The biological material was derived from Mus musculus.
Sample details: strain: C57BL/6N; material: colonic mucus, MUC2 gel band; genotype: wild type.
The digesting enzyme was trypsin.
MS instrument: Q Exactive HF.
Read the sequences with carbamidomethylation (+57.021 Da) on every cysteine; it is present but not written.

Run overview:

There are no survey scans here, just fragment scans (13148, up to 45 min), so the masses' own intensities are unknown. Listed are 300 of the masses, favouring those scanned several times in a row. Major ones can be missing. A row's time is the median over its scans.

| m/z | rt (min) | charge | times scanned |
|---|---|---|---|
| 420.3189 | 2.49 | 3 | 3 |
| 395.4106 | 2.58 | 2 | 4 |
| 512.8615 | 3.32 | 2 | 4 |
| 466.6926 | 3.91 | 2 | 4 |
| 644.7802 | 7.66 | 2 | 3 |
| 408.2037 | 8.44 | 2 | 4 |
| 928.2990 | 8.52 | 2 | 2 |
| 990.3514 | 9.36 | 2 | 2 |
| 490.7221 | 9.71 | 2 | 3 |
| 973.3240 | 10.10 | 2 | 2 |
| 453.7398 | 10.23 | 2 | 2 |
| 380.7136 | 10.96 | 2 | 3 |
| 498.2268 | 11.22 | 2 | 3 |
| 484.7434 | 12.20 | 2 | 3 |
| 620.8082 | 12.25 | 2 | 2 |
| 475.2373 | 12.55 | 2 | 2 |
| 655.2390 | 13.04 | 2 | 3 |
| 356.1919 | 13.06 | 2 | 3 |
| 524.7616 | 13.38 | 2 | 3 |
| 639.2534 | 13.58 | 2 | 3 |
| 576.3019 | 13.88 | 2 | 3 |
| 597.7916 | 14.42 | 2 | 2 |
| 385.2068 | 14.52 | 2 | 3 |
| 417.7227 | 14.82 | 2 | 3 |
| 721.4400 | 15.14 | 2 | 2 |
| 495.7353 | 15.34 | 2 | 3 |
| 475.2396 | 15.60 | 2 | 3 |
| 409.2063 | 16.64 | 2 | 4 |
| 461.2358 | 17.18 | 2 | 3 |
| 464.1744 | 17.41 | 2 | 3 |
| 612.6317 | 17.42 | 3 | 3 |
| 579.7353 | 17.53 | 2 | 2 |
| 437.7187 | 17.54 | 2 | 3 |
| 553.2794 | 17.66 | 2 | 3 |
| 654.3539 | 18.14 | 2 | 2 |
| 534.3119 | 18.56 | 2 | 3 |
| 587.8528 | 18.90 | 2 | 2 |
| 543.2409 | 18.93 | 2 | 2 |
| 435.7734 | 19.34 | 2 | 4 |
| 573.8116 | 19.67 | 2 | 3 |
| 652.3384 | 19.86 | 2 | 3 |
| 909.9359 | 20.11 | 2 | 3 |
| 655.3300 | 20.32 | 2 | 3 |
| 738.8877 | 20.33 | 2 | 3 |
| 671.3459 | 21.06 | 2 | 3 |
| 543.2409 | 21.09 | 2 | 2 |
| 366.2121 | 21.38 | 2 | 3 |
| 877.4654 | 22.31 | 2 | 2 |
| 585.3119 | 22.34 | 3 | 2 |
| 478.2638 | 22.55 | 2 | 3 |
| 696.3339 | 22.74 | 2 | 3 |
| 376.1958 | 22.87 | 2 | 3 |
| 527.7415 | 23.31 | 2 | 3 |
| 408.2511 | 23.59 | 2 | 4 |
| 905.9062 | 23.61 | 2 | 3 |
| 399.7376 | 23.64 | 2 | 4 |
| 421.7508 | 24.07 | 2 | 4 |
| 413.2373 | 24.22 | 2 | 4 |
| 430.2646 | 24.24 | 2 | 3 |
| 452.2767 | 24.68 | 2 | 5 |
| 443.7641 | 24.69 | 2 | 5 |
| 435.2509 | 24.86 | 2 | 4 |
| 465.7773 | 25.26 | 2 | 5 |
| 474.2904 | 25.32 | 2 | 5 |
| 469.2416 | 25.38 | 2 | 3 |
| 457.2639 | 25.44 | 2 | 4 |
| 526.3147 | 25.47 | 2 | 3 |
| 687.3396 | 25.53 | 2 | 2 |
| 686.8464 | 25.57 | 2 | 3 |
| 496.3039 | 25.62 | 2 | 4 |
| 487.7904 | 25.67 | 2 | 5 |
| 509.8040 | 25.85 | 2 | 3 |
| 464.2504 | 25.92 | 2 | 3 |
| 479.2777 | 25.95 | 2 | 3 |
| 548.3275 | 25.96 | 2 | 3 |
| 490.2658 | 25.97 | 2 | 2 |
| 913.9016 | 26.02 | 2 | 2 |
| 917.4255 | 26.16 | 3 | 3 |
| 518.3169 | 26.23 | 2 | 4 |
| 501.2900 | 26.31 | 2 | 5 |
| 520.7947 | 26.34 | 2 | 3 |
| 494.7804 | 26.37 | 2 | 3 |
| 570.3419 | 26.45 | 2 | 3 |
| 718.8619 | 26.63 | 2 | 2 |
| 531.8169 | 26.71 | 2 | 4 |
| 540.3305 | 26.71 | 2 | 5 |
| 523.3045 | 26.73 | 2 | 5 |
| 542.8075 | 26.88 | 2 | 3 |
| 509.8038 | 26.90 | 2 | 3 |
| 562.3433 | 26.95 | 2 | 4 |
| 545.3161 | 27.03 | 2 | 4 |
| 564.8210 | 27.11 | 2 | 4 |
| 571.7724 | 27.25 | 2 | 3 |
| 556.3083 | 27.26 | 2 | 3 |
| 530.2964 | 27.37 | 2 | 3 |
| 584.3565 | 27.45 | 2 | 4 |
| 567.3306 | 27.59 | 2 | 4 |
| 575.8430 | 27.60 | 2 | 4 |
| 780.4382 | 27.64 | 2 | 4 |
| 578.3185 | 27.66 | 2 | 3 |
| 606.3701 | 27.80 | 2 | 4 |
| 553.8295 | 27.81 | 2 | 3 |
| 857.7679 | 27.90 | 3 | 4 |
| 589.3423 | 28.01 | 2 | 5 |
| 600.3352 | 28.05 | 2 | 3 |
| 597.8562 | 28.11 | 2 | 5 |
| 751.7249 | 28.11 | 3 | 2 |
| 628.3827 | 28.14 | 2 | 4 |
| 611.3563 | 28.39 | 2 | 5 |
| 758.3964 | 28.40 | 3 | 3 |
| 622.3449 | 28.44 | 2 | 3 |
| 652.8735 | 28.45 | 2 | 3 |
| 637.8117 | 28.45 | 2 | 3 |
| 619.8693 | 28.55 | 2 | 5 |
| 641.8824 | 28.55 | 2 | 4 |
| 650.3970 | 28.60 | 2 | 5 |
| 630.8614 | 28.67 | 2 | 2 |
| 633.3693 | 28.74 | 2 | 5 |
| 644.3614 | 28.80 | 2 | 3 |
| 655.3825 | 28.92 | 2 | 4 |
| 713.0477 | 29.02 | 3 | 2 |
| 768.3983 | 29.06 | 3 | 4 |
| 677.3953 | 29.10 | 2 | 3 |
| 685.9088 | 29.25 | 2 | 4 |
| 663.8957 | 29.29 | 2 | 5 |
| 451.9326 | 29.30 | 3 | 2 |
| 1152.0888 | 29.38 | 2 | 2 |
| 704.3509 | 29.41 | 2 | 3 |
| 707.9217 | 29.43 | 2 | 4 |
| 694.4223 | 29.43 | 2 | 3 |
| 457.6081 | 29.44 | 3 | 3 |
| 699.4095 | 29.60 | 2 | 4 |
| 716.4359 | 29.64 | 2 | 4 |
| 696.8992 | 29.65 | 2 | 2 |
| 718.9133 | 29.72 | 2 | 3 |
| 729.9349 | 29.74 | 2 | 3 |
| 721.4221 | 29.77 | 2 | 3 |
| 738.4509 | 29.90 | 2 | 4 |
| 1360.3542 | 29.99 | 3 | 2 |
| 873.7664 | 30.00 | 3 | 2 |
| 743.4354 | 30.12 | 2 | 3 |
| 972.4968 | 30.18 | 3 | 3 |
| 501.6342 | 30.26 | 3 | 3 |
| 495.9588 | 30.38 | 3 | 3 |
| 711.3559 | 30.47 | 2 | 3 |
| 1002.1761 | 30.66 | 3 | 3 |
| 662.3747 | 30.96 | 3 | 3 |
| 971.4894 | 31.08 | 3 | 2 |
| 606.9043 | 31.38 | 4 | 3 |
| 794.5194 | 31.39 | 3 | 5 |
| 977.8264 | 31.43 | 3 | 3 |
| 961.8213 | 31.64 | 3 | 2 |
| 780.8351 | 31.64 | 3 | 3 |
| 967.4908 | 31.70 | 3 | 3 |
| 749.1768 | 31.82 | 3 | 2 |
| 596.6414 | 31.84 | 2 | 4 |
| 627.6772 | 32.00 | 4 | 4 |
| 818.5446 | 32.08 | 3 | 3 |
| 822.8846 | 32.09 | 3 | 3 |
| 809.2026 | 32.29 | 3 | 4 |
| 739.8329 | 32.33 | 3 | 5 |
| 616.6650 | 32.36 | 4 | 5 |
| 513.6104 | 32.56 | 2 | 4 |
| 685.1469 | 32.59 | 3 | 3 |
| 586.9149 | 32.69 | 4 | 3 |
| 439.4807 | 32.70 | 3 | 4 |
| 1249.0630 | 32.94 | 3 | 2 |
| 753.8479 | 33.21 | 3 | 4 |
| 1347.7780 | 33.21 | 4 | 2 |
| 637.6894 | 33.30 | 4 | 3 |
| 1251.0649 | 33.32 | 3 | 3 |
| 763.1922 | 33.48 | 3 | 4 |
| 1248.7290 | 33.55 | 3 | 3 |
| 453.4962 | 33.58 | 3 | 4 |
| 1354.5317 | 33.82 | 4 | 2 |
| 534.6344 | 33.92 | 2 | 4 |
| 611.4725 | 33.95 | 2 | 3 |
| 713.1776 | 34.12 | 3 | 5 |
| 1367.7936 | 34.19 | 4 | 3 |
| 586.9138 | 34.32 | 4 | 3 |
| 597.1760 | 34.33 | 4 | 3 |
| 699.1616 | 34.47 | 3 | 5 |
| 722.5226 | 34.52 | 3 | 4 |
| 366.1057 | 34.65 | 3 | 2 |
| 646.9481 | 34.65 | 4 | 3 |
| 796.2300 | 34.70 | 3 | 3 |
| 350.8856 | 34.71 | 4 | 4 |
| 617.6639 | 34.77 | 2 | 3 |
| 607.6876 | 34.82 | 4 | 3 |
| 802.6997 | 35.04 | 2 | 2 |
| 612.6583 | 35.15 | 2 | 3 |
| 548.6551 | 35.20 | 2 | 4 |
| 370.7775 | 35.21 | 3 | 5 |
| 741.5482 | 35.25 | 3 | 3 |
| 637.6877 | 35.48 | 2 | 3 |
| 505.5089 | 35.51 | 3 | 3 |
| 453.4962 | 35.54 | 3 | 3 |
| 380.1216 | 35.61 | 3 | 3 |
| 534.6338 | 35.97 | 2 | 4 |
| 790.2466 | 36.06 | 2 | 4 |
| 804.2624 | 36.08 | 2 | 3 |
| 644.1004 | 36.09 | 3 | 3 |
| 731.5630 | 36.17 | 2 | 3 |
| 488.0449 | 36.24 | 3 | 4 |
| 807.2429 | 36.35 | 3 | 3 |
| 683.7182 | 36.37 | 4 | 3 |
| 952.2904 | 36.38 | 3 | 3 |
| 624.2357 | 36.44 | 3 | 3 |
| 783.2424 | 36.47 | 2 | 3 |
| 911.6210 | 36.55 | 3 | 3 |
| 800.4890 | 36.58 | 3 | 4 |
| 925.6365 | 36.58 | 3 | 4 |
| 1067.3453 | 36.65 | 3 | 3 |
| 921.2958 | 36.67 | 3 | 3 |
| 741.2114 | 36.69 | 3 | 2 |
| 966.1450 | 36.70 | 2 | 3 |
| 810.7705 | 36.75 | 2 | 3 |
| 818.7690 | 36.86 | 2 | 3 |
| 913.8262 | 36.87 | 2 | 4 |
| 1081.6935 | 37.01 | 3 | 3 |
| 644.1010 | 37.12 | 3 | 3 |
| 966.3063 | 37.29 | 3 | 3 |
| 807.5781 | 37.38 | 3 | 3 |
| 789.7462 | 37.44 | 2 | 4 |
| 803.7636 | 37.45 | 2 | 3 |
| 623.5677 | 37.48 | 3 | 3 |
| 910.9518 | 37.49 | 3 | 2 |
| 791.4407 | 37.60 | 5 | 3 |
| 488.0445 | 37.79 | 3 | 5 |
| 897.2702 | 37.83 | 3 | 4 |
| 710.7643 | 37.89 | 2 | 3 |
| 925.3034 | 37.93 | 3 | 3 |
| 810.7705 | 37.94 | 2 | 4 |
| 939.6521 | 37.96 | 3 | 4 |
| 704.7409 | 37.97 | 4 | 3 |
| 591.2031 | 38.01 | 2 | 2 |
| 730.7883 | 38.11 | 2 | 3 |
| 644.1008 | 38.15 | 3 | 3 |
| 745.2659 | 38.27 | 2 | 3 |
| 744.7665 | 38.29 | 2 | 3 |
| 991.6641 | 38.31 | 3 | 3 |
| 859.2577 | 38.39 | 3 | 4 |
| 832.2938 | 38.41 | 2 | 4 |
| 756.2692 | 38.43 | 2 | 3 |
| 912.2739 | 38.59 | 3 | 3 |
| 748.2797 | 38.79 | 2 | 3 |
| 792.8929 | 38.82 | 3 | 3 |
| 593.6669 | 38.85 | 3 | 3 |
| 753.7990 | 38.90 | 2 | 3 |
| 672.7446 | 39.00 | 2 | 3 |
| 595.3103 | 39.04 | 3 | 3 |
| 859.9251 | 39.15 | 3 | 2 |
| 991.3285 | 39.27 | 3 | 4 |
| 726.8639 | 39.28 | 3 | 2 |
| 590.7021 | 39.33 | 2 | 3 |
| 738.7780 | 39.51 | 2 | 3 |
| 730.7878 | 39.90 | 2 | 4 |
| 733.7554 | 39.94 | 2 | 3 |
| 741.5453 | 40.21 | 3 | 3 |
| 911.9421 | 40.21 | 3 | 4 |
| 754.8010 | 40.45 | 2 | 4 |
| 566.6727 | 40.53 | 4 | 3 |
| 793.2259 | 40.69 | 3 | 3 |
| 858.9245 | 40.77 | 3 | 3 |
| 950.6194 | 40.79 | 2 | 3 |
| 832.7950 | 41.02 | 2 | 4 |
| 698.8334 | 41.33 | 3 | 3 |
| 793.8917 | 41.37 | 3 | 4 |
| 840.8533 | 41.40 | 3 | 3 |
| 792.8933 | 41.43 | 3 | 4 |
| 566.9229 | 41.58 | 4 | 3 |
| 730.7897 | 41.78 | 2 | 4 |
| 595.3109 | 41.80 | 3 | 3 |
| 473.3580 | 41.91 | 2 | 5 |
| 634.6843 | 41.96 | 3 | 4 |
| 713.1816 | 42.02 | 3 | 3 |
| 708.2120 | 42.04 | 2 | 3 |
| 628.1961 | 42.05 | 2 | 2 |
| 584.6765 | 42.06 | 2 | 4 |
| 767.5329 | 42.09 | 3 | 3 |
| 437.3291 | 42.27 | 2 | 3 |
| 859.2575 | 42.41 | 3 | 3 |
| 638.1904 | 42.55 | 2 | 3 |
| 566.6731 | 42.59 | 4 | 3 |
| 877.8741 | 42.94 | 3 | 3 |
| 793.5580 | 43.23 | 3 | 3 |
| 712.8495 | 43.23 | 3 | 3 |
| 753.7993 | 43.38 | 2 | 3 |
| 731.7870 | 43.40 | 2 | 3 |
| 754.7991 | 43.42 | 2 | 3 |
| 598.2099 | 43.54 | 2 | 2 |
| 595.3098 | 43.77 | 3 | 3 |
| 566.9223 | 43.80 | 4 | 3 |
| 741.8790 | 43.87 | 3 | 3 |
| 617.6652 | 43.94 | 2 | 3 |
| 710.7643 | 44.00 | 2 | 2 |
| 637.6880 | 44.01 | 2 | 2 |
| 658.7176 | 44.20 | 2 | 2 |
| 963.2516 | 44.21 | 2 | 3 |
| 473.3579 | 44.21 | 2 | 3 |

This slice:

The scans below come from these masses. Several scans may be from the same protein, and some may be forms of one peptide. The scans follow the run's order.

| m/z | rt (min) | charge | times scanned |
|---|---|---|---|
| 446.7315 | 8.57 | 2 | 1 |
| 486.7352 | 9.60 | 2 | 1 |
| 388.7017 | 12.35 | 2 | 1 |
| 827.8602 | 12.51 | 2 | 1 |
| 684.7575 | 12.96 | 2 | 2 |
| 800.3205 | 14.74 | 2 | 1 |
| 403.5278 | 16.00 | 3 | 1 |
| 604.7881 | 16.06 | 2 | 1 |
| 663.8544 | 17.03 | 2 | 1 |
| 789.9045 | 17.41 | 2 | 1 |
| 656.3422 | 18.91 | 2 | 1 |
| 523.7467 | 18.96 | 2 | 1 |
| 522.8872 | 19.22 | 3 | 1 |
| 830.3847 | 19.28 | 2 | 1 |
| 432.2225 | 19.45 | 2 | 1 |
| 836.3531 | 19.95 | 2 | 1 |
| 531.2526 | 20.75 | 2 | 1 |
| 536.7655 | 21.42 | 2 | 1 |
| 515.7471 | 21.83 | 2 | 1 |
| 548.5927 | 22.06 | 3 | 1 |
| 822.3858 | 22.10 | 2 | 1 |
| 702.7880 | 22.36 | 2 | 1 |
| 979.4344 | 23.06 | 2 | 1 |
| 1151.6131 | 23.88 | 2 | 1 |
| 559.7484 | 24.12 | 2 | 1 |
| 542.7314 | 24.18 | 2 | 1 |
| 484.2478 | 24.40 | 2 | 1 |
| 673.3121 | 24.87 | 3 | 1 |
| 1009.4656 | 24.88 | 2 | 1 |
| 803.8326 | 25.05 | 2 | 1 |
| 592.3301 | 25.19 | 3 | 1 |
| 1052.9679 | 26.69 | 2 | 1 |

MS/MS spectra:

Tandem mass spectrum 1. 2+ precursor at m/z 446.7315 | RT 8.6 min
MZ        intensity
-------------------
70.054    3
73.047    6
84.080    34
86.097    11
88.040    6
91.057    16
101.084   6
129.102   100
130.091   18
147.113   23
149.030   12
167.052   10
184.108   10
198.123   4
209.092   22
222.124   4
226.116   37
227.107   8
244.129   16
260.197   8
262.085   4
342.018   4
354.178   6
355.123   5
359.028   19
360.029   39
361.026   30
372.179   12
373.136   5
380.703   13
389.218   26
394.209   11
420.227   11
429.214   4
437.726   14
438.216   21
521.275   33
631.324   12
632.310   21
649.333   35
Assignment: DKQTCLK (0.99)
Source protein: Mucin-2 (Muc2, Q80Z19)
Explained peaks: 129.102 y1-H2O | 226.116 b2-H2O | 649.333 y5 | 84.080 imm. K-NH3 | 521.275 y4 | 389.218 y6++ | 147.113 y1 | 438.216 precursor-NH3++ | 632.310 y5-NH3 | 244.129 b2 | 437.726 precursor-H2O++ | 380.703 y6-NH3++ | 631.324 y5-H2O | 86.097 imm. L/I | 420.227 y3 | 260.197 y2 | 354.178 b3-H2O | 88.040 a1 | 262.085 int. TC

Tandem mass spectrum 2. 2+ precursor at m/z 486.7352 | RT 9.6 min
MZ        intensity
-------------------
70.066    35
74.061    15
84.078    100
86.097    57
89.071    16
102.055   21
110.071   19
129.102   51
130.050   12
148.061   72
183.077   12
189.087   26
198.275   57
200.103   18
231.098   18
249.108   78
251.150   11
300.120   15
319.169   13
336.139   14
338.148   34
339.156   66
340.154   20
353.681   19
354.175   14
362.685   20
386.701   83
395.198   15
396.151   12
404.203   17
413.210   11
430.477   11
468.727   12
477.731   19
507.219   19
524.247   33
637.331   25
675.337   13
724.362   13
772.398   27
Assignment: KEEHLSTE (0.95)
Source protein: Villin-1 (Vil1, Q62468)
Explained peaks: 249.108 y2 | 148.061 y1 | 86.097 imm. L/I | 524.247 b4 | 189.087 int. ST | 637.331 b5 | 102.055 imm. E | 362.685 b6++ | 477.731 precursor-H2O++ | 353.681 b6-H2O++ | 110.071 imm. H | 507.219 b4-NH3 | 231.098 y2-H2O | 404.203 b7-H2O++ | 74.061 imm. T | 336.139 y3 | 354.175 b6-NH3++ | 724.362 b6 | 319.169 b5++ | 396.151 int. EEH | 130.050 y1-H2O | 413.210 b7++ | 251.150 int. HL

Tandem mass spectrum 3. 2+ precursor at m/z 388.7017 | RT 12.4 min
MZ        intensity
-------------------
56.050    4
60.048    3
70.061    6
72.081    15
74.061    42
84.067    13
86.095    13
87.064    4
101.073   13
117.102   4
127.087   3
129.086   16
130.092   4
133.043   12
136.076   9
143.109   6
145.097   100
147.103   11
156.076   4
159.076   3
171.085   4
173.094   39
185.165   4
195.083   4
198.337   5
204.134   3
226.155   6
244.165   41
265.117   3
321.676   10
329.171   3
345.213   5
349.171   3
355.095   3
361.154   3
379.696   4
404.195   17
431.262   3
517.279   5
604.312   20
Assignment: TASLCPK (0.90)
Source protein: Mucin-2 (Muc2, Q80Z19)
Explained peaks: 145.097 a2 | 74.061 a1 | 244.165 y2 | 173.094 b2 | 604.312 y5 | 404.195 y3 | 86.095 imm. L/I | 133.043 imm. C(cam) | 226.155 y2-H2O | 517.279 y4 | 379.696 precursor-H2O++ | 159.076 int. AS | 329.171 y6-H2O++ | 361.154 int. SLC

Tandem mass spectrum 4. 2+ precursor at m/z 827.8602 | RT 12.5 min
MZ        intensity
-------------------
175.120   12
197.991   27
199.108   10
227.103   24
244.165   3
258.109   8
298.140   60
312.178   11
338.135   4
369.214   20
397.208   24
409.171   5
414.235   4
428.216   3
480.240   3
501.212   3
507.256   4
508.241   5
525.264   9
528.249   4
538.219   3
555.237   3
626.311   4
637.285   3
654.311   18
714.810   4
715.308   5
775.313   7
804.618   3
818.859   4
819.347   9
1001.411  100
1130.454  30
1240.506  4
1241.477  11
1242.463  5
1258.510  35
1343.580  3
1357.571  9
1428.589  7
Assignment: PEAVQEPESCSEHR (0.99)
Source protein: Mucin-2 (Muc2, Q80Z19)
Explained peaks: 1001.411 y8 | 298.140 b3 | 1258.510 y10 | 1130.454 y9 | 227.103 b2 | 397.208 b4 | 369.214 a4 | 654.311 b6 | 175.120 y1 | 312.178 y2 | 1241.477 y10-NH3 | 199.108 a2 | 819.347 precursor-NH3++ | 525.264 b5 | 1357.571 y11 | 258.109 int. QE | 775.313 y6 | 715.308 y12++ M+1 | 508.241 b5-NH3 | 714.810 y12++ | 507.256 b5-H2O | 1240.506 y10-H2O | 626.311 a6 | 528.249 y4 | 818.859 precursor-H2O++ | 501.212 y8++ | 637.285 b6-NH3 | 428.216 int. EAVQ

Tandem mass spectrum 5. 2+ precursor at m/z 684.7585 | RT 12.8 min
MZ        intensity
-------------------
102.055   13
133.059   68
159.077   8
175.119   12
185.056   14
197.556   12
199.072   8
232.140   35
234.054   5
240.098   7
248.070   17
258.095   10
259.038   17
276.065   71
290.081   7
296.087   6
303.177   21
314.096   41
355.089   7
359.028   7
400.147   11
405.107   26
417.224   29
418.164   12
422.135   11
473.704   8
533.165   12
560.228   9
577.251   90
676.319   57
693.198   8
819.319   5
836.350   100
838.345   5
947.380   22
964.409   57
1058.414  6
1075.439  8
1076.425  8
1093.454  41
Assignment: DCEQCVCNAGR (0.99)
Source protein: Mucin-2 (Muc2, Q80Z19)
Explained peaks: 836.350 y7 | 577.251 y5 | 276.065 b2 | 676.319 y6 | 964.409 y8 | 1093.454 y9 | 232.140 y2 | 417.224 y4 | 405.107 b3 | 947.380 y8-NH3 | 303.177 y3 | 248.070 a2 | 102.055 imm. E | 175.119 y1 | 533.165 b4 | 560.228 y5-NH3 | 1076.425 y9-NH3 | 693.198 b5 | 1075.439 y9-H2O | 290.081 int. CE | 819.319 y7-NH3

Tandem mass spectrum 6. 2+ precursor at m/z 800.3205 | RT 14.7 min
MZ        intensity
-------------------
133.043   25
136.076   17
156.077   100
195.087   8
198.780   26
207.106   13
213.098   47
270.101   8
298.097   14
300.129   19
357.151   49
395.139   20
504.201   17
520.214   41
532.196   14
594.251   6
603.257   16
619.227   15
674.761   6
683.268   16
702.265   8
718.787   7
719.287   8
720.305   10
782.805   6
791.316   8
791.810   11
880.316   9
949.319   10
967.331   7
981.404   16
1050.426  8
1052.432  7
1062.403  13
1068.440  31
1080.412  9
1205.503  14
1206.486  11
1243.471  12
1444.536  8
Assignment: YACHSTCSIYGSGH (0.99)
Source protein: Mucin-2 (Muc2, Q80Z19)
Explained peaks: 156.077 y1 | 357.151 y4 | 213.098 y2 | 520.214 y5 | 1068.440 y10 | 133.043 imm. C(cam) | 395.139 b3 | 300.129 y3 | 504.201 a4 | 136.076 imm. Y | 603.257 y11++ | 981.404 y9 | 683.268 y12++ | 619.227 b5 | 532.196 b4 | 1205.503 y11 | 298.097 int. CH | 1062.403 b9-H2O | 1243.471 b10 | 791.810 precursor-NH3++ | 949.319 b8-H2O | 1080.412 b9 | 880.316 b7 | 1050.426 y10-H2O | 719.287 y13++ M+1 | 195.087 y2-H2O | 702.265 b6-H2O | 270.101 int. CH-CO | 791.316 precursor-H2O++ | 967.331 b8 | 718.787 y13++ | 1052.432 a9 | 594.251 y11-H2O++

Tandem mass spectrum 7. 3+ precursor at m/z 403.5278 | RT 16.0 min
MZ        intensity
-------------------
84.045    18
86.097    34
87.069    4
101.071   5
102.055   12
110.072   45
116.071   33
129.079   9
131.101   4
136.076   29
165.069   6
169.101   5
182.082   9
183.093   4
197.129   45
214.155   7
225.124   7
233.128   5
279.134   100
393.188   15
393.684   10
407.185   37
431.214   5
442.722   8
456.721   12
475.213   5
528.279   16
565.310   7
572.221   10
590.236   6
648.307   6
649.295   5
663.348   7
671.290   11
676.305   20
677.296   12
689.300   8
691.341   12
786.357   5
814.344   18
Assignment: QLEEGHHVPY (0.40)
Source protein: Mucin-2 (Muc2, Q80Z19), if the peptide is right
Explained peaks: 279.134 y2 | 197.129 int. VP | 110.072 imm. H | 407.185 b7-H2O++ | 86.097 imm. L/I | 136.076 imm. Y | 676.305 b6-H2O | 84.045 imm. E-H2O | 814.344 b7-NH3 | 456.721 b8-H2O++ | 677.296 b6-NH3 | 102.055 imm. E | 182.082 y1 | 214.155 a2 | 225.124 b2-NH3 | 431.214 int. GHHV | 101.071 a1 | 475.213 y8-H2O++

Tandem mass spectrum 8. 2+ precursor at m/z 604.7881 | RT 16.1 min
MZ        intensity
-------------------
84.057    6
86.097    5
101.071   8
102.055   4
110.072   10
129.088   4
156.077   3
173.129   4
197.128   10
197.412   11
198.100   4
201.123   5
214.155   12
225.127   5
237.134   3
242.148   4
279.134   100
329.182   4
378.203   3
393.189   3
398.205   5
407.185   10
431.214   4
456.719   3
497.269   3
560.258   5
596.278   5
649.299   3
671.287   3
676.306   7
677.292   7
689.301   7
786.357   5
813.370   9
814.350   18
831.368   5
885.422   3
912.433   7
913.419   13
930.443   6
Assignment: QLEEGHHVPY (0.55)
Source protein: Mucin-2 (Muc2, Q80Z19), if the peptide is right
Explained peaks: 279.134 y2 | 814.350 b7-NH3 | 913.419 b8-NH3 | 214.155 a2 | 197.128 int. VP | 407.185 b7-H2O++ | 110.072 imm. H | 813.370 b7-H2O | 101.071 a1 | 912.433 b8-H2O | 677.292 b6-NH3 | 676.306 b6-H2O | 930.443 b8 | 831.368 b7 | 86.097 imm. L/I | 225.127 b2-NH3 | 596.278 precursor-NH3++ | 102.055 imm. E | 242.148 b2 | 431.214 int. GHHV | 237.134 int. HV | 378.203 y3 | 456.719 b8-H2O++

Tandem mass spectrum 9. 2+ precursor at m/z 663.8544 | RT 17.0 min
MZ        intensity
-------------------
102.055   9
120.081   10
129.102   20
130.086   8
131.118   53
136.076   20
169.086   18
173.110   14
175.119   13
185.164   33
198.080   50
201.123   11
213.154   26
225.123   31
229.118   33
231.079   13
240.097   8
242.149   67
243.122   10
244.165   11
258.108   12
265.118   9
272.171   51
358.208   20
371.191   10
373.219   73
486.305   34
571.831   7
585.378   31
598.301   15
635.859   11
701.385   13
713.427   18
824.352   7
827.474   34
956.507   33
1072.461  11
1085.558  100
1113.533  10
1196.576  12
Assignment: LQEENQVITPR (0.99)
Source protein: Villin-1 (Vil1, Q62468)
Explained peaks: 1085.558 y9 | 373.219 y3 | 242.149 b2 | 272.171 y2 | 827.474 y7 | 486.305 y4 | 956.507 y8 | 225.123 b2-NH3 | 585.378 y5 | 713.427 y6 | 598.301 y10-H2O++ | 175.119 y1 | 1196.576 y10-NH3 | 258.108 int. QE | 371.191 b3 | 102.055 imm. E | 240.097 int. QE-H2O

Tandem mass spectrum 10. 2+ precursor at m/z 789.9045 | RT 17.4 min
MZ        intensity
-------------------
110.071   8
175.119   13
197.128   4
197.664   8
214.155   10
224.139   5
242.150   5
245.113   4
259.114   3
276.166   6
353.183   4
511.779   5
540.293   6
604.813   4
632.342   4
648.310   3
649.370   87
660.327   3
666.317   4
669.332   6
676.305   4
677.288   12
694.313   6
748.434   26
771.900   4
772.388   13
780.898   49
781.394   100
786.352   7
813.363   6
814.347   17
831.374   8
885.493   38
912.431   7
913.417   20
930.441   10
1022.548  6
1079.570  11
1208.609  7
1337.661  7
Assignment: QLEEGHHVPYITR (0.99)
Source protein: Mucin-2 (Muc2, Q80Z19)
Explained peaks: 781.394 precursor-NH3++ | 649.370 y5 | 780.898 precursor-H2O++ | 885.493 y7 | 748.434 y6 | 913.417 b8-NH3 | 814.347 b7-NH3 | 175.119 y1 | 677.288 b6-NH3 | 1079.570 y9 | 930.441 b8 | 214.155 a2 | 831.374 b7 | 110.071 imm. H | 912.431 b8-H2O | 1337.661 y11 | 1208.609 y10 | 813.363 b7-H2O | 1022.548 y8 | 694.313 b6 | 669.332 y11++ | 276.166 y2 | 540.293 y9++ | 511.779 y8++ | 242.150 b2 | 224.139 b2-H2O | 197.128 int. VP | 353.183 b3-H2O | 604.813 y10++ | 676.305 b6-H2O | 632.342 y5-NH3 | 666.317 a6 | 660.327 y11-H2O++

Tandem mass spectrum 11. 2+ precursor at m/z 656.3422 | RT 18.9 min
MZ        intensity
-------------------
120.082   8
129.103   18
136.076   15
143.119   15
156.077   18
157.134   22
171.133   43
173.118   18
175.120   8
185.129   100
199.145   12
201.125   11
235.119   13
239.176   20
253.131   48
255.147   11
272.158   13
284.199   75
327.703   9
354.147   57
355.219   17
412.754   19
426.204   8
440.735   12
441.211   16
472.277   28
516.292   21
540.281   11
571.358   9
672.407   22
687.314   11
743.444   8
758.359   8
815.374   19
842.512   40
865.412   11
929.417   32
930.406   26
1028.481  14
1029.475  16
Assignment: LAVVNGAM[Oxidation]VSTPH (0.99)
Source protein: Mucin-2 (Muc2, Q80Z19)
Explained peaks: 185.129 b2 | 284.199 b3 | 253.131 y2 | 929.417 y9 | 157.134 a2 | 815.374 y8 | 156.077 y1 | 441.211 y4 | 1028.481 y10 | 235.119 y2-H2O | 199.145 int. VV | 540.281 y5 | 687.314 y6 | 758.359 y7

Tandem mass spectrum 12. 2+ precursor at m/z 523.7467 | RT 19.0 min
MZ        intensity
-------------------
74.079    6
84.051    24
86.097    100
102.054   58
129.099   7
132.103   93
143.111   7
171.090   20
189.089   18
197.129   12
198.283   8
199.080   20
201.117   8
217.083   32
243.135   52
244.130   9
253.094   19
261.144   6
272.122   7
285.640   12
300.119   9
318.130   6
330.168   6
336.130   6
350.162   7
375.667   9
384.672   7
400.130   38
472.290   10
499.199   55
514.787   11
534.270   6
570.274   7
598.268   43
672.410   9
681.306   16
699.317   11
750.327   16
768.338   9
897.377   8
Assignment: DHM[Oxidation]VVTSEL (0.99)
Source protein: Mucin-2 (Muc2, Q80Z19)
Explained peaks: 86.097 imm. L/I | 132.103 y1 | 499.199 b4 | 243.135 y2-H2O | 598.268 b5 | 400.130 b3 | 217.083 int. SE | 253.094 b2 | 189.089 int. TS | 681.306 b6-H2O | 699.317 b6 | 768.338 b7-H2O | 300.119 int. TSE-H2O | 897.377 b8-H2O | 350.162 b6++ | 384.672 b7-H2O++ | 570.274 a5 | 261.144 y2 | 318.130 int. TSE | 534.270 b5-CH4SO | 336.130 b3-CH4SO | 330.168 y3-H2O

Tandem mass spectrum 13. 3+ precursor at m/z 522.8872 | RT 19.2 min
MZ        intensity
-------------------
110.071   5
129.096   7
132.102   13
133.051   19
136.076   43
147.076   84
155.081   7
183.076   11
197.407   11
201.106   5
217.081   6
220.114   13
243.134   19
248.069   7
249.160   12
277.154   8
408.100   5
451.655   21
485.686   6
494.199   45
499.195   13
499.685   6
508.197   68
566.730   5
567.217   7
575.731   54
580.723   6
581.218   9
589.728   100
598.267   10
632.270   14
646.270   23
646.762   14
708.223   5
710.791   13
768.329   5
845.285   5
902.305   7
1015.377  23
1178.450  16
Assignment: CSCYHHGLYLEAG (0.99)
Source protein: Mucin-2 (Muc2, Q80Z19)
Explained peaks: 589.728 b9++ | 147.076 y2 | 508.197 b8++ | 136.076 imm. Y | 646.270 b10++ | 451.655 b7++ | 243.134 int. LE | 1178.450 b9 | 710.791 b11++ | 499.195 b8-H2O++ | 249.160 int. LY-CO | 277.154 int. LY | 902.305 b7 | 248.069 b2 | 580.723 b9-H2O++ | 708.223 b5 | 110.071 imm. H | 845.285 b6 | 408.100 b3

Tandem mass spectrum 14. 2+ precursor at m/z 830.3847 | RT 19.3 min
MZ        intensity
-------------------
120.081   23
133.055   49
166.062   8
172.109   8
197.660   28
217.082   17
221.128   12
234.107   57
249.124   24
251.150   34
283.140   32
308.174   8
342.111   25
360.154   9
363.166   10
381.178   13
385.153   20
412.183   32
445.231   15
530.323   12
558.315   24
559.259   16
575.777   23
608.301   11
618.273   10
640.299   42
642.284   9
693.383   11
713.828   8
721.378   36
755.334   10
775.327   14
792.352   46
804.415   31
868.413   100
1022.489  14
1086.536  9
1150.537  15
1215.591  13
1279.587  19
Assignment: LHGHLYM[Oxidation]PGQEFTN (0.99)
Source protein: Mucin-2 (Muc2, Q80Z19)
Explained peaks: 868.413 b7 | 234.107 y2 | 792.352 y7 | 640.299 b11++ | 721.378 b6 | 251.150 b2 | 412.183 int. PGQE | 283.140 int. PGQ | 804.415 b7-CH4SO | 249.124 int. FT | 558.315 b5 | 575.777 b10++ | 120.081 imm. F | 1279.587 b11 | 217.082 y2-NH3 | 445.231 b4 | 1150.537 b10 | 775.327 y7-NH3 | 1022.489 b9 | 381.178 y3 | 1215.591 b11-CH4SO | 530.323 a5 | 221.128 int. FT-CO | 693.383 a6 | 363.166 y3-H2O | 308.174 b3 | 713.828 b12++

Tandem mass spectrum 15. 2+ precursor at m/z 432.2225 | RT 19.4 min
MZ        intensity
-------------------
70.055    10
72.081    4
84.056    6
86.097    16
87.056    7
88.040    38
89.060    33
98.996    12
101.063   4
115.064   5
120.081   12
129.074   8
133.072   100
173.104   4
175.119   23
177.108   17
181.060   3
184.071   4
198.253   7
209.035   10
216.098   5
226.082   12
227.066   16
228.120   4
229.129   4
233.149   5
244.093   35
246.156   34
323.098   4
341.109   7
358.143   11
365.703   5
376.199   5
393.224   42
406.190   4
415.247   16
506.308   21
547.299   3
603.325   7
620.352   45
Assignment: DQNLFAR (0.99)
Source protein: Mucin-4 (Muc4, Q8JZM8)
Explained peaks: 620.352 y5 | 393.224 y3 | 88.040 a1 | 244.093 b2 | 246.156 y2 | 175.119 y1 | 506.308 y4 | 86.097 imm. L/I | 227.066 b2-NH3 | 120.081 imm. F | 226.082 b2-H2O | 341.109 b3-NH3 | 87.056 imm. N | 603.325 y5-NH3 | 376.199 y3-NH3 | 216.098 a2 | 229.129 y2-NH3

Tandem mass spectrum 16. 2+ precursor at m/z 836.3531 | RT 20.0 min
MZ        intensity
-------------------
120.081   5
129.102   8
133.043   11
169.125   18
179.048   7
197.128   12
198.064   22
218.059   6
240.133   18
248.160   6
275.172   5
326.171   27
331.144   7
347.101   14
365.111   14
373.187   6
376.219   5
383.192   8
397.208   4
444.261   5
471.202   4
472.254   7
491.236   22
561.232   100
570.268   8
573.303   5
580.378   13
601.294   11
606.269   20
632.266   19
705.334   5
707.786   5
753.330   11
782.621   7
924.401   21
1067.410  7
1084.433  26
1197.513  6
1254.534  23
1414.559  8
Assignment: GTVCGLCGNFDDQTK (0.90)
Source protein: Mucin-2 (Muc2, Q80Z19)
Explained peaks: 1084.433 y9 | 1254.534 y11 | 924.401 y8 | 606.269 y5 | 240.133 b3-H2O | 133.043 imm. C(cam) | 753.330 y6 | 129.102 y1-H2O | 1414.559 y12 | 570.268 b6-H2O | 1067.410 y9-NH3 | 331.144 int. CGL | 1197.513 y10 | 248.160 y2 | 376.219 y3 | 707.786 y12++ | 120.081 imm. F

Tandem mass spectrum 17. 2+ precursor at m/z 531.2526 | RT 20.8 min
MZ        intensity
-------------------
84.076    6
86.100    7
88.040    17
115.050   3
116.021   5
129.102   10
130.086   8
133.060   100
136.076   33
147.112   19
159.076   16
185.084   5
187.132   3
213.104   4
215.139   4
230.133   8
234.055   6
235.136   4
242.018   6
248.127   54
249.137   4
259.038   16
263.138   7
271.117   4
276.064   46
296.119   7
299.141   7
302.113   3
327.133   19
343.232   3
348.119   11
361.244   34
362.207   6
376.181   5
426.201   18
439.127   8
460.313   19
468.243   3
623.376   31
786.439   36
Assignment: DCYYVLTK (0.99)
Source protein: Mucin-2 (Muc2, Q80Z19)
Explained peaks: 276.064 b2 | 786.439 y6 | 361.244 y3 | 136.076 imm. Y | 623.376 y5 | 460.313 y4 | 327.133 int. YY | 147.112 y1 | 426.201 int. YYV | 88.040 a1 | 129.102 y1-H2O | 130.086 y1-NH3 | 439.127 b3 | 263.138 int. YV | 299.141 int. YY-CO | 215.139 int. LT | 343.232 y3-H2O

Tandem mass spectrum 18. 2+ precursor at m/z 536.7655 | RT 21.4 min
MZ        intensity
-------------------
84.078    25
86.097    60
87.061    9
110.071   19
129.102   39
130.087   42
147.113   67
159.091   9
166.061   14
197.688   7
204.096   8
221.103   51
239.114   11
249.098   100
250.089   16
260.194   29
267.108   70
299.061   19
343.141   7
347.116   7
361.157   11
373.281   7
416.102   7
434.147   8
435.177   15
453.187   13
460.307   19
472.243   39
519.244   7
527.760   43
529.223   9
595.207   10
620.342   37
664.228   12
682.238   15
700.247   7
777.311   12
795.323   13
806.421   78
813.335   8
Assignment: EHWCSLLK (0.99)
Source protein: Mucin-2 (Muc2, Q80Z19)
Explained peaks: 249.098 b2-H2O | 806.421 y6 | 267.108 b2 | 147.113 y1 | 86.097 imm. L/I | 527.760 precursor-H2O++ | 130.087 y1-NH3 | 129.102 y1-H2O | 472.243 y7++ | 620.342 y5 | 260.194 y2 | 110.071 imm. H | 460.307 y4 | 435.177 b3-H2O | 682.238 b5-H2O | 453.187 b3 | 795.323 b6-H2O | 239.114 a2 | 595.207 b4-H2O | 159.091 imm. W | 434.147 int. WCS | 813.335 b6 | 347.116 int. WC | 373.281 y3 | 700.247 b5

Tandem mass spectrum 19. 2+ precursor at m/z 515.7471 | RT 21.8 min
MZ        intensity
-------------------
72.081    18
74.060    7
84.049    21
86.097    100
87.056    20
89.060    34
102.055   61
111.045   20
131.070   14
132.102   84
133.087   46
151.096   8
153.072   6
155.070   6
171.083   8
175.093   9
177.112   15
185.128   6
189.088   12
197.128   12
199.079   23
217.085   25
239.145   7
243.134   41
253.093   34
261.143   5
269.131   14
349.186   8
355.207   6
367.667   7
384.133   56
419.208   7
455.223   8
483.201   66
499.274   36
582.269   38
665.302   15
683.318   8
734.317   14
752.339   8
Compared with scan 12, the neutral mass is about 16.00 Da lighter. Shared peaks include that scan's b2, y1 and y2. Shifted by that mass: scan 12's b3 to 384.133, b4 to 483.201, b5 to 582.269, b6 to 683.318.
Assignment: DHMVVTSEL (0.99)
Source protein: Mucin-2 (Muc2, Q80Z19)
Explained peaks: 86.097 imm. L/I | 132.102 y1 | 483.201 b4 | 102.055 imm. E | 384.133 b3 | 243.134 y2-H2O | 582.269 b5 | 253.093 b2 | 72.081 imm. V | 665.302 b6-H2O | 189.088 int. TS | 683.318 b6 | 752.339 b7-H2O | 74.060 imm. T | 261.143 y2

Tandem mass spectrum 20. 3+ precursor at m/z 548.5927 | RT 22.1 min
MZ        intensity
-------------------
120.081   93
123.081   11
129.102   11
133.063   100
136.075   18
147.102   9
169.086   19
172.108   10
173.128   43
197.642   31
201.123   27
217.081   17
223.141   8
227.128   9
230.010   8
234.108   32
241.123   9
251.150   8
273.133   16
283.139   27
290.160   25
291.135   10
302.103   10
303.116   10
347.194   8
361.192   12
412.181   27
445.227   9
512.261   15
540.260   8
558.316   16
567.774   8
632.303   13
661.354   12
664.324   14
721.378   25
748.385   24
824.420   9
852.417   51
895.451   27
Compared with scan 14, the neutral mass is about 16.00 Da lighter. The peaks in common include scan 14's b2, b4, b5, b6 and y2. Shifted by that mass, divided by the ion's charge: that scan's b7 to 852.417, b10++ to 567.774, b11++ to 632.303.
Assignment: LHGHLYMPGQEFTN (0.99)
Source protein: Mucin-2 (Muc2, Q80Z19)
Explained peaks: 133.063 y1 | 120.081 imm. F | 852.417 b7 | 234.108 y2 | 412.181 int. PGQE | 283.139 int. PGQ | 290.160 b3-H2O | 721.378 b6 | 136.075 imm. Y | 217.081 y2-NH3 | 558.316 b5 | 632.303 b11++ | 361.192 b6++ | 824.420 a7 | 445.227 b4 | 251.150 b2 | 567.774 b10++

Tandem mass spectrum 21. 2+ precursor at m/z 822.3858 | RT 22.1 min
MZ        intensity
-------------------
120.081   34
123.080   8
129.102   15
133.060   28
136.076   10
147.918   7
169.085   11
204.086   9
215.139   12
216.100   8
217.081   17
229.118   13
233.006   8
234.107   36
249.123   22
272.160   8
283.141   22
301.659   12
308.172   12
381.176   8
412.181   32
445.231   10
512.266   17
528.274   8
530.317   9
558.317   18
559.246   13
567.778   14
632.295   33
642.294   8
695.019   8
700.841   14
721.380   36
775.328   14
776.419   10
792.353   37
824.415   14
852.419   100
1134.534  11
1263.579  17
Same neutral mass as scan 20, in a different charge state and at about the same time. The peaks in common include that scan's b4, b5, b6, b7, b10++, b11++, y1 and y2.
Assignment: LHGHLYMPGQEFTN (0.99)
Source protein: Mucin-2 (Muc2, Q80Z19)
Explained peaks: 852.419 b7 | 792.353 y7 | 234.107 y2 | 721.380 b6 | 120.081 imm. F | 632.295 b11++ | 412.181 int. PGQE | 133.060 y1 | 249.123 int. FT | 283.141 int. PGQ | 558.317 b5 | 1263.579 b11 | 217.081 y2-NH3 | 567.778 b10++ | 775.328 y7-NH3 | 559.246 int. PGQEF | 308.172 b3 | 1134.534 b10 | 445.231 b4 | 136.076 imm. Y | 530.317 a5 | 381.176 y3 | 216.100 y2-H2O

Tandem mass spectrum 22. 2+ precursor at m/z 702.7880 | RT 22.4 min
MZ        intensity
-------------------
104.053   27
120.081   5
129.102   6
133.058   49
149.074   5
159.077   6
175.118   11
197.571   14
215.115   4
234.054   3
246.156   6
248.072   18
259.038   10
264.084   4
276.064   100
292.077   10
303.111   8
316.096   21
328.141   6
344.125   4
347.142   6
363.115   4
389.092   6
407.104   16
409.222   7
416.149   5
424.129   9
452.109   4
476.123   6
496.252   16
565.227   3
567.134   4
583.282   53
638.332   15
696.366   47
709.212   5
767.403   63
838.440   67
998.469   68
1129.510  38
Assignment: DCMCAALSSYAR (0.99)
Source protein: Mucin-2 (Muc2, Q80Z19)
Explained peaks: 276.064 b2 | 998.469 y9 | 838.440 y8 | 767.403 y7 | 583.282 y5 | 696.366 y6 | 1129.510 y10 | 104.053 imm. M | 248.072 a2 | 407.104 b3 | 496.252 y4 | 175.118 y1 | 292.077 int. CM | 303.111 int. CAA | 409.222 y3 | 246.156 y2 | 389.092 b3-H2O | 709.212 b6 | 363.115 int. MCA | 452.109 int. CMC | 264.084 int. CM-CO | 567.134 b4

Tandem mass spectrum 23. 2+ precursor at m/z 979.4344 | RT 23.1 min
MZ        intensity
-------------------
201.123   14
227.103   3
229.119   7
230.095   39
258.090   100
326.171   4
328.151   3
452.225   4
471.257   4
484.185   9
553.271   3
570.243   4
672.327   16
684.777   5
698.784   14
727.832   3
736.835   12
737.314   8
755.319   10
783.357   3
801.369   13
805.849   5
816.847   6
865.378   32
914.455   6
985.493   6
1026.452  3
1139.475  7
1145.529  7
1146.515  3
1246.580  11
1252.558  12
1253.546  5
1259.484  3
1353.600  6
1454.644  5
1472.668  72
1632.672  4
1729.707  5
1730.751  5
Assignment: DLPCPETCALEGGSHITT (0.99)
Source protein: Mucin-2 (Muc2, Q80Z19)
Explained peaks: 258.090 int. PC | 1472.668 y14 | 230.095 int. PC-CO | 865.378 y16++ | 672.327 y7 | 201.123 a2 | 801.369 y8 | 736.835 y14++ | 1246.580 y12 | 484.185 int. PCPE | 1139.475 b10-H2O | 1145.529 y11 | 229.119 b2 | 985.493 y10 | 816.847 y15++ | 914.455 y9 | 1454.644 y14-H2O | 1632.672 y15 | 326.171 b3 | 471.257 y4 | 328.151 int. PET | 727.832 y14-H2O++ | 227.103 int. PE | 783.357 y8-H2O

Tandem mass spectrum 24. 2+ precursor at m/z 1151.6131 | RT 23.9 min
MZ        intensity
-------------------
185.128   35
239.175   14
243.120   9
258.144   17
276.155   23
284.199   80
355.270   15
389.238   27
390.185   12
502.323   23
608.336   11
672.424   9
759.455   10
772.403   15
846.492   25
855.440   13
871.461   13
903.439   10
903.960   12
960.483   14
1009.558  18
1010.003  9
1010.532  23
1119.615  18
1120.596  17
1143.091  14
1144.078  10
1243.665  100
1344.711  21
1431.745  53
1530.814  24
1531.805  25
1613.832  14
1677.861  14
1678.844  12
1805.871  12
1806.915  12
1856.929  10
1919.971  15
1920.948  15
Against scan 11, this peptide measures about 990.54 Da heavier. The peaks in common include scan 11's b2 and b3. Shifted by that mass: that scan's y2 to 1243.665 (y11 here), y4 to 1431.745 (y13 here), y5 to 1530.814 (y14 here), y6 to 1677.861 (y15 here), y9 to 1919.971 (y18 here).
Assignment: LAVVNGAM[Oxidation]VSTPHYSSGLLIEK (0.99)
Source protein: Mucin-2 (Muc2, Q80Z19)
Explained peaks: 1243.665 y11 | 284.199 b3 | 1431.745 y13 | 185.128 b2 | 389.238 y3 | 1531.805 y14 M+1 | 846.492 y8 | 1530.814 y14 | 276.155 y2 | 502.323 y4 | 1344.711 y12 | 1119.615 precursor-CH4SO++ | 1009.558 y9 | 258.144 y2-H2O | 1919.971 y18 | 772.403 b8 | 1143.091 precursor-NH3++ | 960.483 y18++ | 1677.861 y15 | 871.461 b9 | 608.336 b7-NH3 | 759.455 y7 | 1010.003 y19++ | 672.424 y6

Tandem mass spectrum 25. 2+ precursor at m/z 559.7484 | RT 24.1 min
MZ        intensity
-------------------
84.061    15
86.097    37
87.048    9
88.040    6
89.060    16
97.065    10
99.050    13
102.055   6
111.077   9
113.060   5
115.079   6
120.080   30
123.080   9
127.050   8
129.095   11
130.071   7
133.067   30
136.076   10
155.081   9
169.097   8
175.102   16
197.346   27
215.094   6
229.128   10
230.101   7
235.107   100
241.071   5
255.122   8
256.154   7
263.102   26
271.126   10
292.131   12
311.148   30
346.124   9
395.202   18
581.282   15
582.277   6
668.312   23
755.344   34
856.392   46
Assignment: DFTSSWGYR (0.99)
Source protein: Mucin-4 (Muc4, Q8JZM8)
Explained peaks: 235.107 a2 | 856.392 y7 | 755.344 y6 | 120.080 imm. F | 263.102 b2 | 668.312 y5 | 395.202 y3 | 581.282 y4 | 136.076 imm. Y | 88.040 a1

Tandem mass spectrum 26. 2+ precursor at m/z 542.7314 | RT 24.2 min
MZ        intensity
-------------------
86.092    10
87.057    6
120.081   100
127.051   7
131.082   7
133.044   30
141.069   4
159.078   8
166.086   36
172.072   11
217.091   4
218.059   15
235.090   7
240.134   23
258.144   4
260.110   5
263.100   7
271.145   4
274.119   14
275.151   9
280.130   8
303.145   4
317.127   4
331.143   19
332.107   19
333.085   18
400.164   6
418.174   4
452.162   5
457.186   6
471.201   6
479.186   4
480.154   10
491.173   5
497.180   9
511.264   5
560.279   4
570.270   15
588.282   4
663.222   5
Assignment: GTVCGLCGNF (0.99)
Source protein: Mucin-2 (Muc2, Q80Z19)
Explained peaks: 120.081 imm. F | 166.086 y1 | 133.044 imm. C(cam) | 240.134 b3-H2O | 331.143 int. CGL | 218.059 int. CG | 570.270 b6-H2O | 172.072 int. GN | 480.154 y4-NH3 | 497.180 y4 | 159.078 b2 | 280.130 y2 | 263.100 y2-NH3 | 131.082 a2 | 400.164 b4-H2O | 457.186 b5-H2O | 87.057 imm. N | 491.173 int. CGLC | 258.144 b3 | 588.282 b6 | 418.174 b4 | 317.127 int. VCG

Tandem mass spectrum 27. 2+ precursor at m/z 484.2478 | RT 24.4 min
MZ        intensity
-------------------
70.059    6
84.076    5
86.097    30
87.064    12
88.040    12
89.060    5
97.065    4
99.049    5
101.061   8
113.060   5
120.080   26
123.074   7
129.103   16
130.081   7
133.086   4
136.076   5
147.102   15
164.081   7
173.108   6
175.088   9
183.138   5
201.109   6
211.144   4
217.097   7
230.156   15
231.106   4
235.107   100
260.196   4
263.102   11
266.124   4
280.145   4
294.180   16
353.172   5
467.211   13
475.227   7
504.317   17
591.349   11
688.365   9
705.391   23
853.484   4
Assignment: DFNSPIFK (0.98)
Source protein: Mucin-4 (Muc4, Q8JZM8)
Explained peaks: 235.107 a2 | 86.097 imm. L/I | 120.080 imm. F | 705.391 y6 | 504.317 y4 | 294.180 y2 | 129.103 y1-H2O | 88.040 a1 | 591.349 y5 | 263.102 b2 | 688.365 y6-NH3 | 211.144 int. PI

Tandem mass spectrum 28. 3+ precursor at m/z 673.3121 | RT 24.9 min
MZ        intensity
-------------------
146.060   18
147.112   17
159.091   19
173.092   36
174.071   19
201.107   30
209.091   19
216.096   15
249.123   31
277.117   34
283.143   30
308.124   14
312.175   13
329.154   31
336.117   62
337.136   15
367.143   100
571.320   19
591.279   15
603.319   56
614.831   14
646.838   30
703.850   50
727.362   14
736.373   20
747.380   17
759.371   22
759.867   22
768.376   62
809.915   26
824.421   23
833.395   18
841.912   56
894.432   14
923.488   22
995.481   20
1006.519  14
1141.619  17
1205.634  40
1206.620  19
Assignment: DGYFENSPLTFRPAM[Oxidation]EK (0.90)
Source protein: Mucin-4 (Muc4, Q8JZM8)
Explained peaks: 336.117 b3 | 768.376 y13++ | 603.319 y10++ | 841.912 y14++ | 703.850 y12++ | 1205.634 y10 | 277.117 int. FE | 249.123 int. TF | 646.838 y11++ | 809.915 y14-CH4SO++ | 759.867 y13-NH3++ | 759.371 y13-H2O++ | 571.320 y10-CH4SO++ | 833.395 y14-NH3++ | 147.112 y1 | 747.380 y6 | 591.279 y5 | 308.124 a3

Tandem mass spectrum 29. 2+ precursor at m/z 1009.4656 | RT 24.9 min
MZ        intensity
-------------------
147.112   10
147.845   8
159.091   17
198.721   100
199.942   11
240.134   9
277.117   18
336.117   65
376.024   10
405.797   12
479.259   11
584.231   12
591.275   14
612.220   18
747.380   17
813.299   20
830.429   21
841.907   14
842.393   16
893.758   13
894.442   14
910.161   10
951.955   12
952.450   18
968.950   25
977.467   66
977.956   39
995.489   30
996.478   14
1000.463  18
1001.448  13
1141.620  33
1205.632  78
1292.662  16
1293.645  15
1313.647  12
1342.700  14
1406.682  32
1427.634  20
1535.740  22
Same neutral mass as scan 28, in a different charge state and at about the same time. The peaks in common include that scan's b3, y1, y5, y6, y10 and y14++.
Assignment: DGYFENSPLTFRPAM[Oxidation]EK (0.98)
Source protein: Mucin-4 (Muc4, Q8JZM8)
Explained peaks: 1205.632 y10 | 977.467 y8-H2O | 336.117 b3 | 1141.620 y10-CH4SO | 1406.682 y12 | 995.489 y8 | 1535.740 y13 | 1427.634 b12 | 813.299 b7 | 277.117 int. FE | 1000.463 precursor-H2O++ | 612.220 b5 | 952.450 y16++ M+1 | 747.380 y6 | 1292.662 y11 | 591.275 y5 | 841.907 y14++ | 1342.700 y12-CH4SO | 894.442 y7 | 951.955 y16++ | 584.231 a5 | 147.112 y1

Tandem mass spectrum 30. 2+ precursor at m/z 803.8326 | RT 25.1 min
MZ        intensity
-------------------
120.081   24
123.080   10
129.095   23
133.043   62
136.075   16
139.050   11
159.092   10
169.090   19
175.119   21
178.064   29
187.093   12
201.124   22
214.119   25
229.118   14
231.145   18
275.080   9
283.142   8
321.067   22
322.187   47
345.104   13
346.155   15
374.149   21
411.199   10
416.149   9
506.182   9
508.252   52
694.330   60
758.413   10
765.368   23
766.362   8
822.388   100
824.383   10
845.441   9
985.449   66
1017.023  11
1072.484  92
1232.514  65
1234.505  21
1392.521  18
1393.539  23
Assignment: GGVCCSYGAWGEFR via the M+1 peak (0.99)
Source protein: Mucin-4 (Muc4, Q8JZM8)
Explained peaks: 822.388 y7 | 1072.484 y9 | 985.449 y8 | 1232.514 y10 | 133.043 imm. C(cam) | 694.330 y5 | 508.252 y4 | 322.187 y2 | 214.119 b3 | 120.081 imm. F | 765.368 y6 | 321.067 int. CC | 175.119 y1 | 374.149 b4 | 136.075 imm. Y | 346.155 a4 | 159.092 imm. W

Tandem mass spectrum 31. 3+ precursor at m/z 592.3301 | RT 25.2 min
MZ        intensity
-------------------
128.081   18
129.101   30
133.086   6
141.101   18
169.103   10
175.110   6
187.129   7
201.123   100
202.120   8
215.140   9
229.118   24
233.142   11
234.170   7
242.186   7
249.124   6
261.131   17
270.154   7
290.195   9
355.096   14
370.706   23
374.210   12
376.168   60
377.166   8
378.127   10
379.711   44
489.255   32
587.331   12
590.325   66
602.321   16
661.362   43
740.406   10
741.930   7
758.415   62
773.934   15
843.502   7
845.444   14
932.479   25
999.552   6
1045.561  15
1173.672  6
Assignment: DIM[Oxidation]LIKLSSPATLNSR (0.99)
Source protein: Trypsin (P00761, Sus scrofa), a common contaminant
Explained peaks: 201.123 a2 | 590.325 y5 | 758.415 y7 | 379.711 y7++ | 661.362 y6 | 932.479 y9 | 229.118 b2 | 370.706 y7-H2O++ | 602.321 b5 | 773.934 y14++ | 1045.561 y10 | 845.444 y8 | 587.331 y11++ | 374.210 int. IM[Oxidation]L | 740.406 y7-H2O | 215.140 int. TL | 843.502 b7 | 741.930 y14-CH4SO++ | 242.186 int. IK | 999.552 b9-H2O

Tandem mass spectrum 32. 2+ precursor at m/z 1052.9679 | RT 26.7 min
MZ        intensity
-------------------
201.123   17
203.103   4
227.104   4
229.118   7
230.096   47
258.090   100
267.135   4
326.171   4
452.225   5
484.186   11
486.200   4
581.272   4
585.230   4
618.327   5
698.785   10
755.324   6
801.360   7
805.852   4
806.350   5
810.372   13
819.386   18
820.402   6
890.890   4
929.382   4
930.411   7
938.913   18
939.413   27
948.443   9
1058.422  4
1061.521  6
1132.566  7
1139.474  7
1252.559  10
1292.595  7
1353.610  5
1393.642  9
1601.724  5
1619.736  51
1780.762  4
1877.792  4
Compared with scan 23, the neutral mass is about 147.07 Da heavier. Recurring here: that scan's b2 and b3. Shifted by that mass: scan 23's y4 to 618.327 (y5 here), y8 to 948.443 (y9 here), y9 to 1061.521 (y10 here), y10 to 1132.566 (y11 here), y11 to 1292.595 (y12 here).
Assignment: DLPCPETCALEGGSHITTF (0.99)
Source protein: Mucin-2 (Muc2, Q80Z19)
Explained peaks: 258.090 int. PC | 1619.736 y15 | 230.096 int. PC-CO | 939.413 y17++ M+1 | 938.913 y17++ | 201.123 a2 | 810.372 y15++ | 484.186 int. PCPE | 1393.642 y13 | 948.443 y9 | 1292.595 y12 | 801.360 y15-H2O++ | 1139.474 b10-H2O | 1132.566 y11 | 229.118 b2 | 1061.521 y10 | 618.327 y5 | 1601.724 y15-H2O | 486.200 b4 | 227.104 int. PE | 326.171 b3 | 203.103 int. TT | 267.135 y2 | 585.230 int. PCPET

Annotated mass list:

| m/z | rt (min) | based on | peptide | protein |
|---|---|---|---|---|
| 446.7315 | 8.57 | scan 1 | DKQTCLK | Muc2 |
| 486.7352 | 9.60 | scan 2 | KEEHLSTE | Vil1 |
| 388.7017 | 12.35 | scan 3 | TASLCPK | Muc2 |
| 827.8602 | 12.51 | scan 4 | PEAVQEPESCSEHR | Muc2 |
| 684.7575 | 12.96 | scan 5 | DCEQCVCNAGR | Muc2 |
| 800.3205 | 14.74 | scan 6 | YACHSTCSIYGSGH | Muc2 |
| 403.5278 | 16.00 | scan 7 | QLEEGHHVPY (only a guess) | Muc2, if the peptide is right |
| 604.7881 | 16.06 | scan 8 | QLEEGHHVPY (uncertain) | Muc2, if the peptide is right |
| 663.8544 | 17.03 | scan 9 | LQEENQVITPR | Vil1 |
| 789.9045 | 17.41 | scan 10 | QLEEGHHVPYITR | Muc2 |
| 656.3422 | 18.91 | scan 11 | LAVVNGAM[Oxidation]VSTPH | Muc2 |
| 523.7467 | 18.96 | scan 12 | DHM[Oxidation]VVTSEL | Muc2 |
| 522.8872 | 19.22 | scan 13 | CSCYHHGLYLEAG | Muc2 |
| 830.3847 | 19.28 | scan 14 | LHGHLYM[Oxidation]PGQEFTN | Muc2 |
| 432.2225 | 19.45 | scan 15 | DQNLFAR | Muc4 |
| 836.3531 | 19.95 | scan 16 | GTVCGLCGNFDDQTK | Muc2 |
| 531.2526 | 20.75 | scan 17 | DCYYVLTK | Muc2 |
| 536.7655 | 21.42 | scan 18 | EHWCSLLK | Muc2 |
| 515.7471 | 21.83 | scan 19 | DHMVVTSEL | Muc2 |
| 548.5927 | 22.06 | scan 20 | LHGHLYMPGQEFTN | Muc2 |
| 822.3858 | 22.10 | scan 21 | LHGHLYMPGQEFTN | Muc2 |
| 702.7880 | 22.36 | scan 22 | DCMCAALSSYAR | Muc2 |
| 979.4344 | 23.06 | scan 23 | DLPCPETCALEGGSHITT | Muc2 |
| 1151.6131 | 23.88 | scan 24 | LAVVNGAM[Oxidation]VSTPHYSSGLLIEK | Muc2 |
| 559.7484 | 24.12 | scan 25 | DFTSSWGYR | Muc4 |
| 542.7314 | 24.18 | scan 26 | GTVCGLCGNF | Muc2 |
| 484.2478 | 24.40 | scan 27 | DFNSPIFK | Muc4 |
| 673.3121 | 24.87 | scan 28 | DGYFENSPLTFRPAM[Oxidation]EK | Muc4 |
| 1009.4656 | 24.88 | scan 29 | DGYFENSPLTFRPAM[Oxidation]EK | Muc4 |
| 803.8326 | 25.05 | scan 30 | GGVCCSYGAWGEFR via the M+1 peak | Muc4 |
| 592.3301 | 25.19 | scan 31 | DIM[Oxidation]LIKLSSPATLNSR | Trypsin (P00761) of Sus scrofa, a contaminant |
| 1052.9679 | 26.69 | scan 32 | DLPCPETCALEGGSHITTF | Muc2 |

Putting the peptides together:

- Scans 1, 3, 4, 5, 6, 10, 11, 12, 13, 14, 16, 17, 18, 19, 20, 21, 22, 23, 24, 26 and 32: 18 peptides of Mucin-2 (Muc2, Q80Z19). These scans cover residues 106-127, 207-220, 285-291, 353-377, 382-400, 410-417, 437-443, 583-590, 624-635, 716-728, 853-866, 938-950, 984-998 and 1005-1013 of its 4576 residues. Scans 7 and 8 may belong here too.
- Scans 2 and 9: 2 peptides of Villin-1 (Vil1, Q62468). These scans cover residues 610-620 and 789-796 of its 827 residues.
- Scans 15, 25, 27, 28, 29 and 30: 5 peptides of Mucin-4 (Muc4, Q8JZM8). These scans cover residues 2388-2394, 2397-2404, 2497-2505, 2573-2589 and 2675-2688 of its 3470 residues.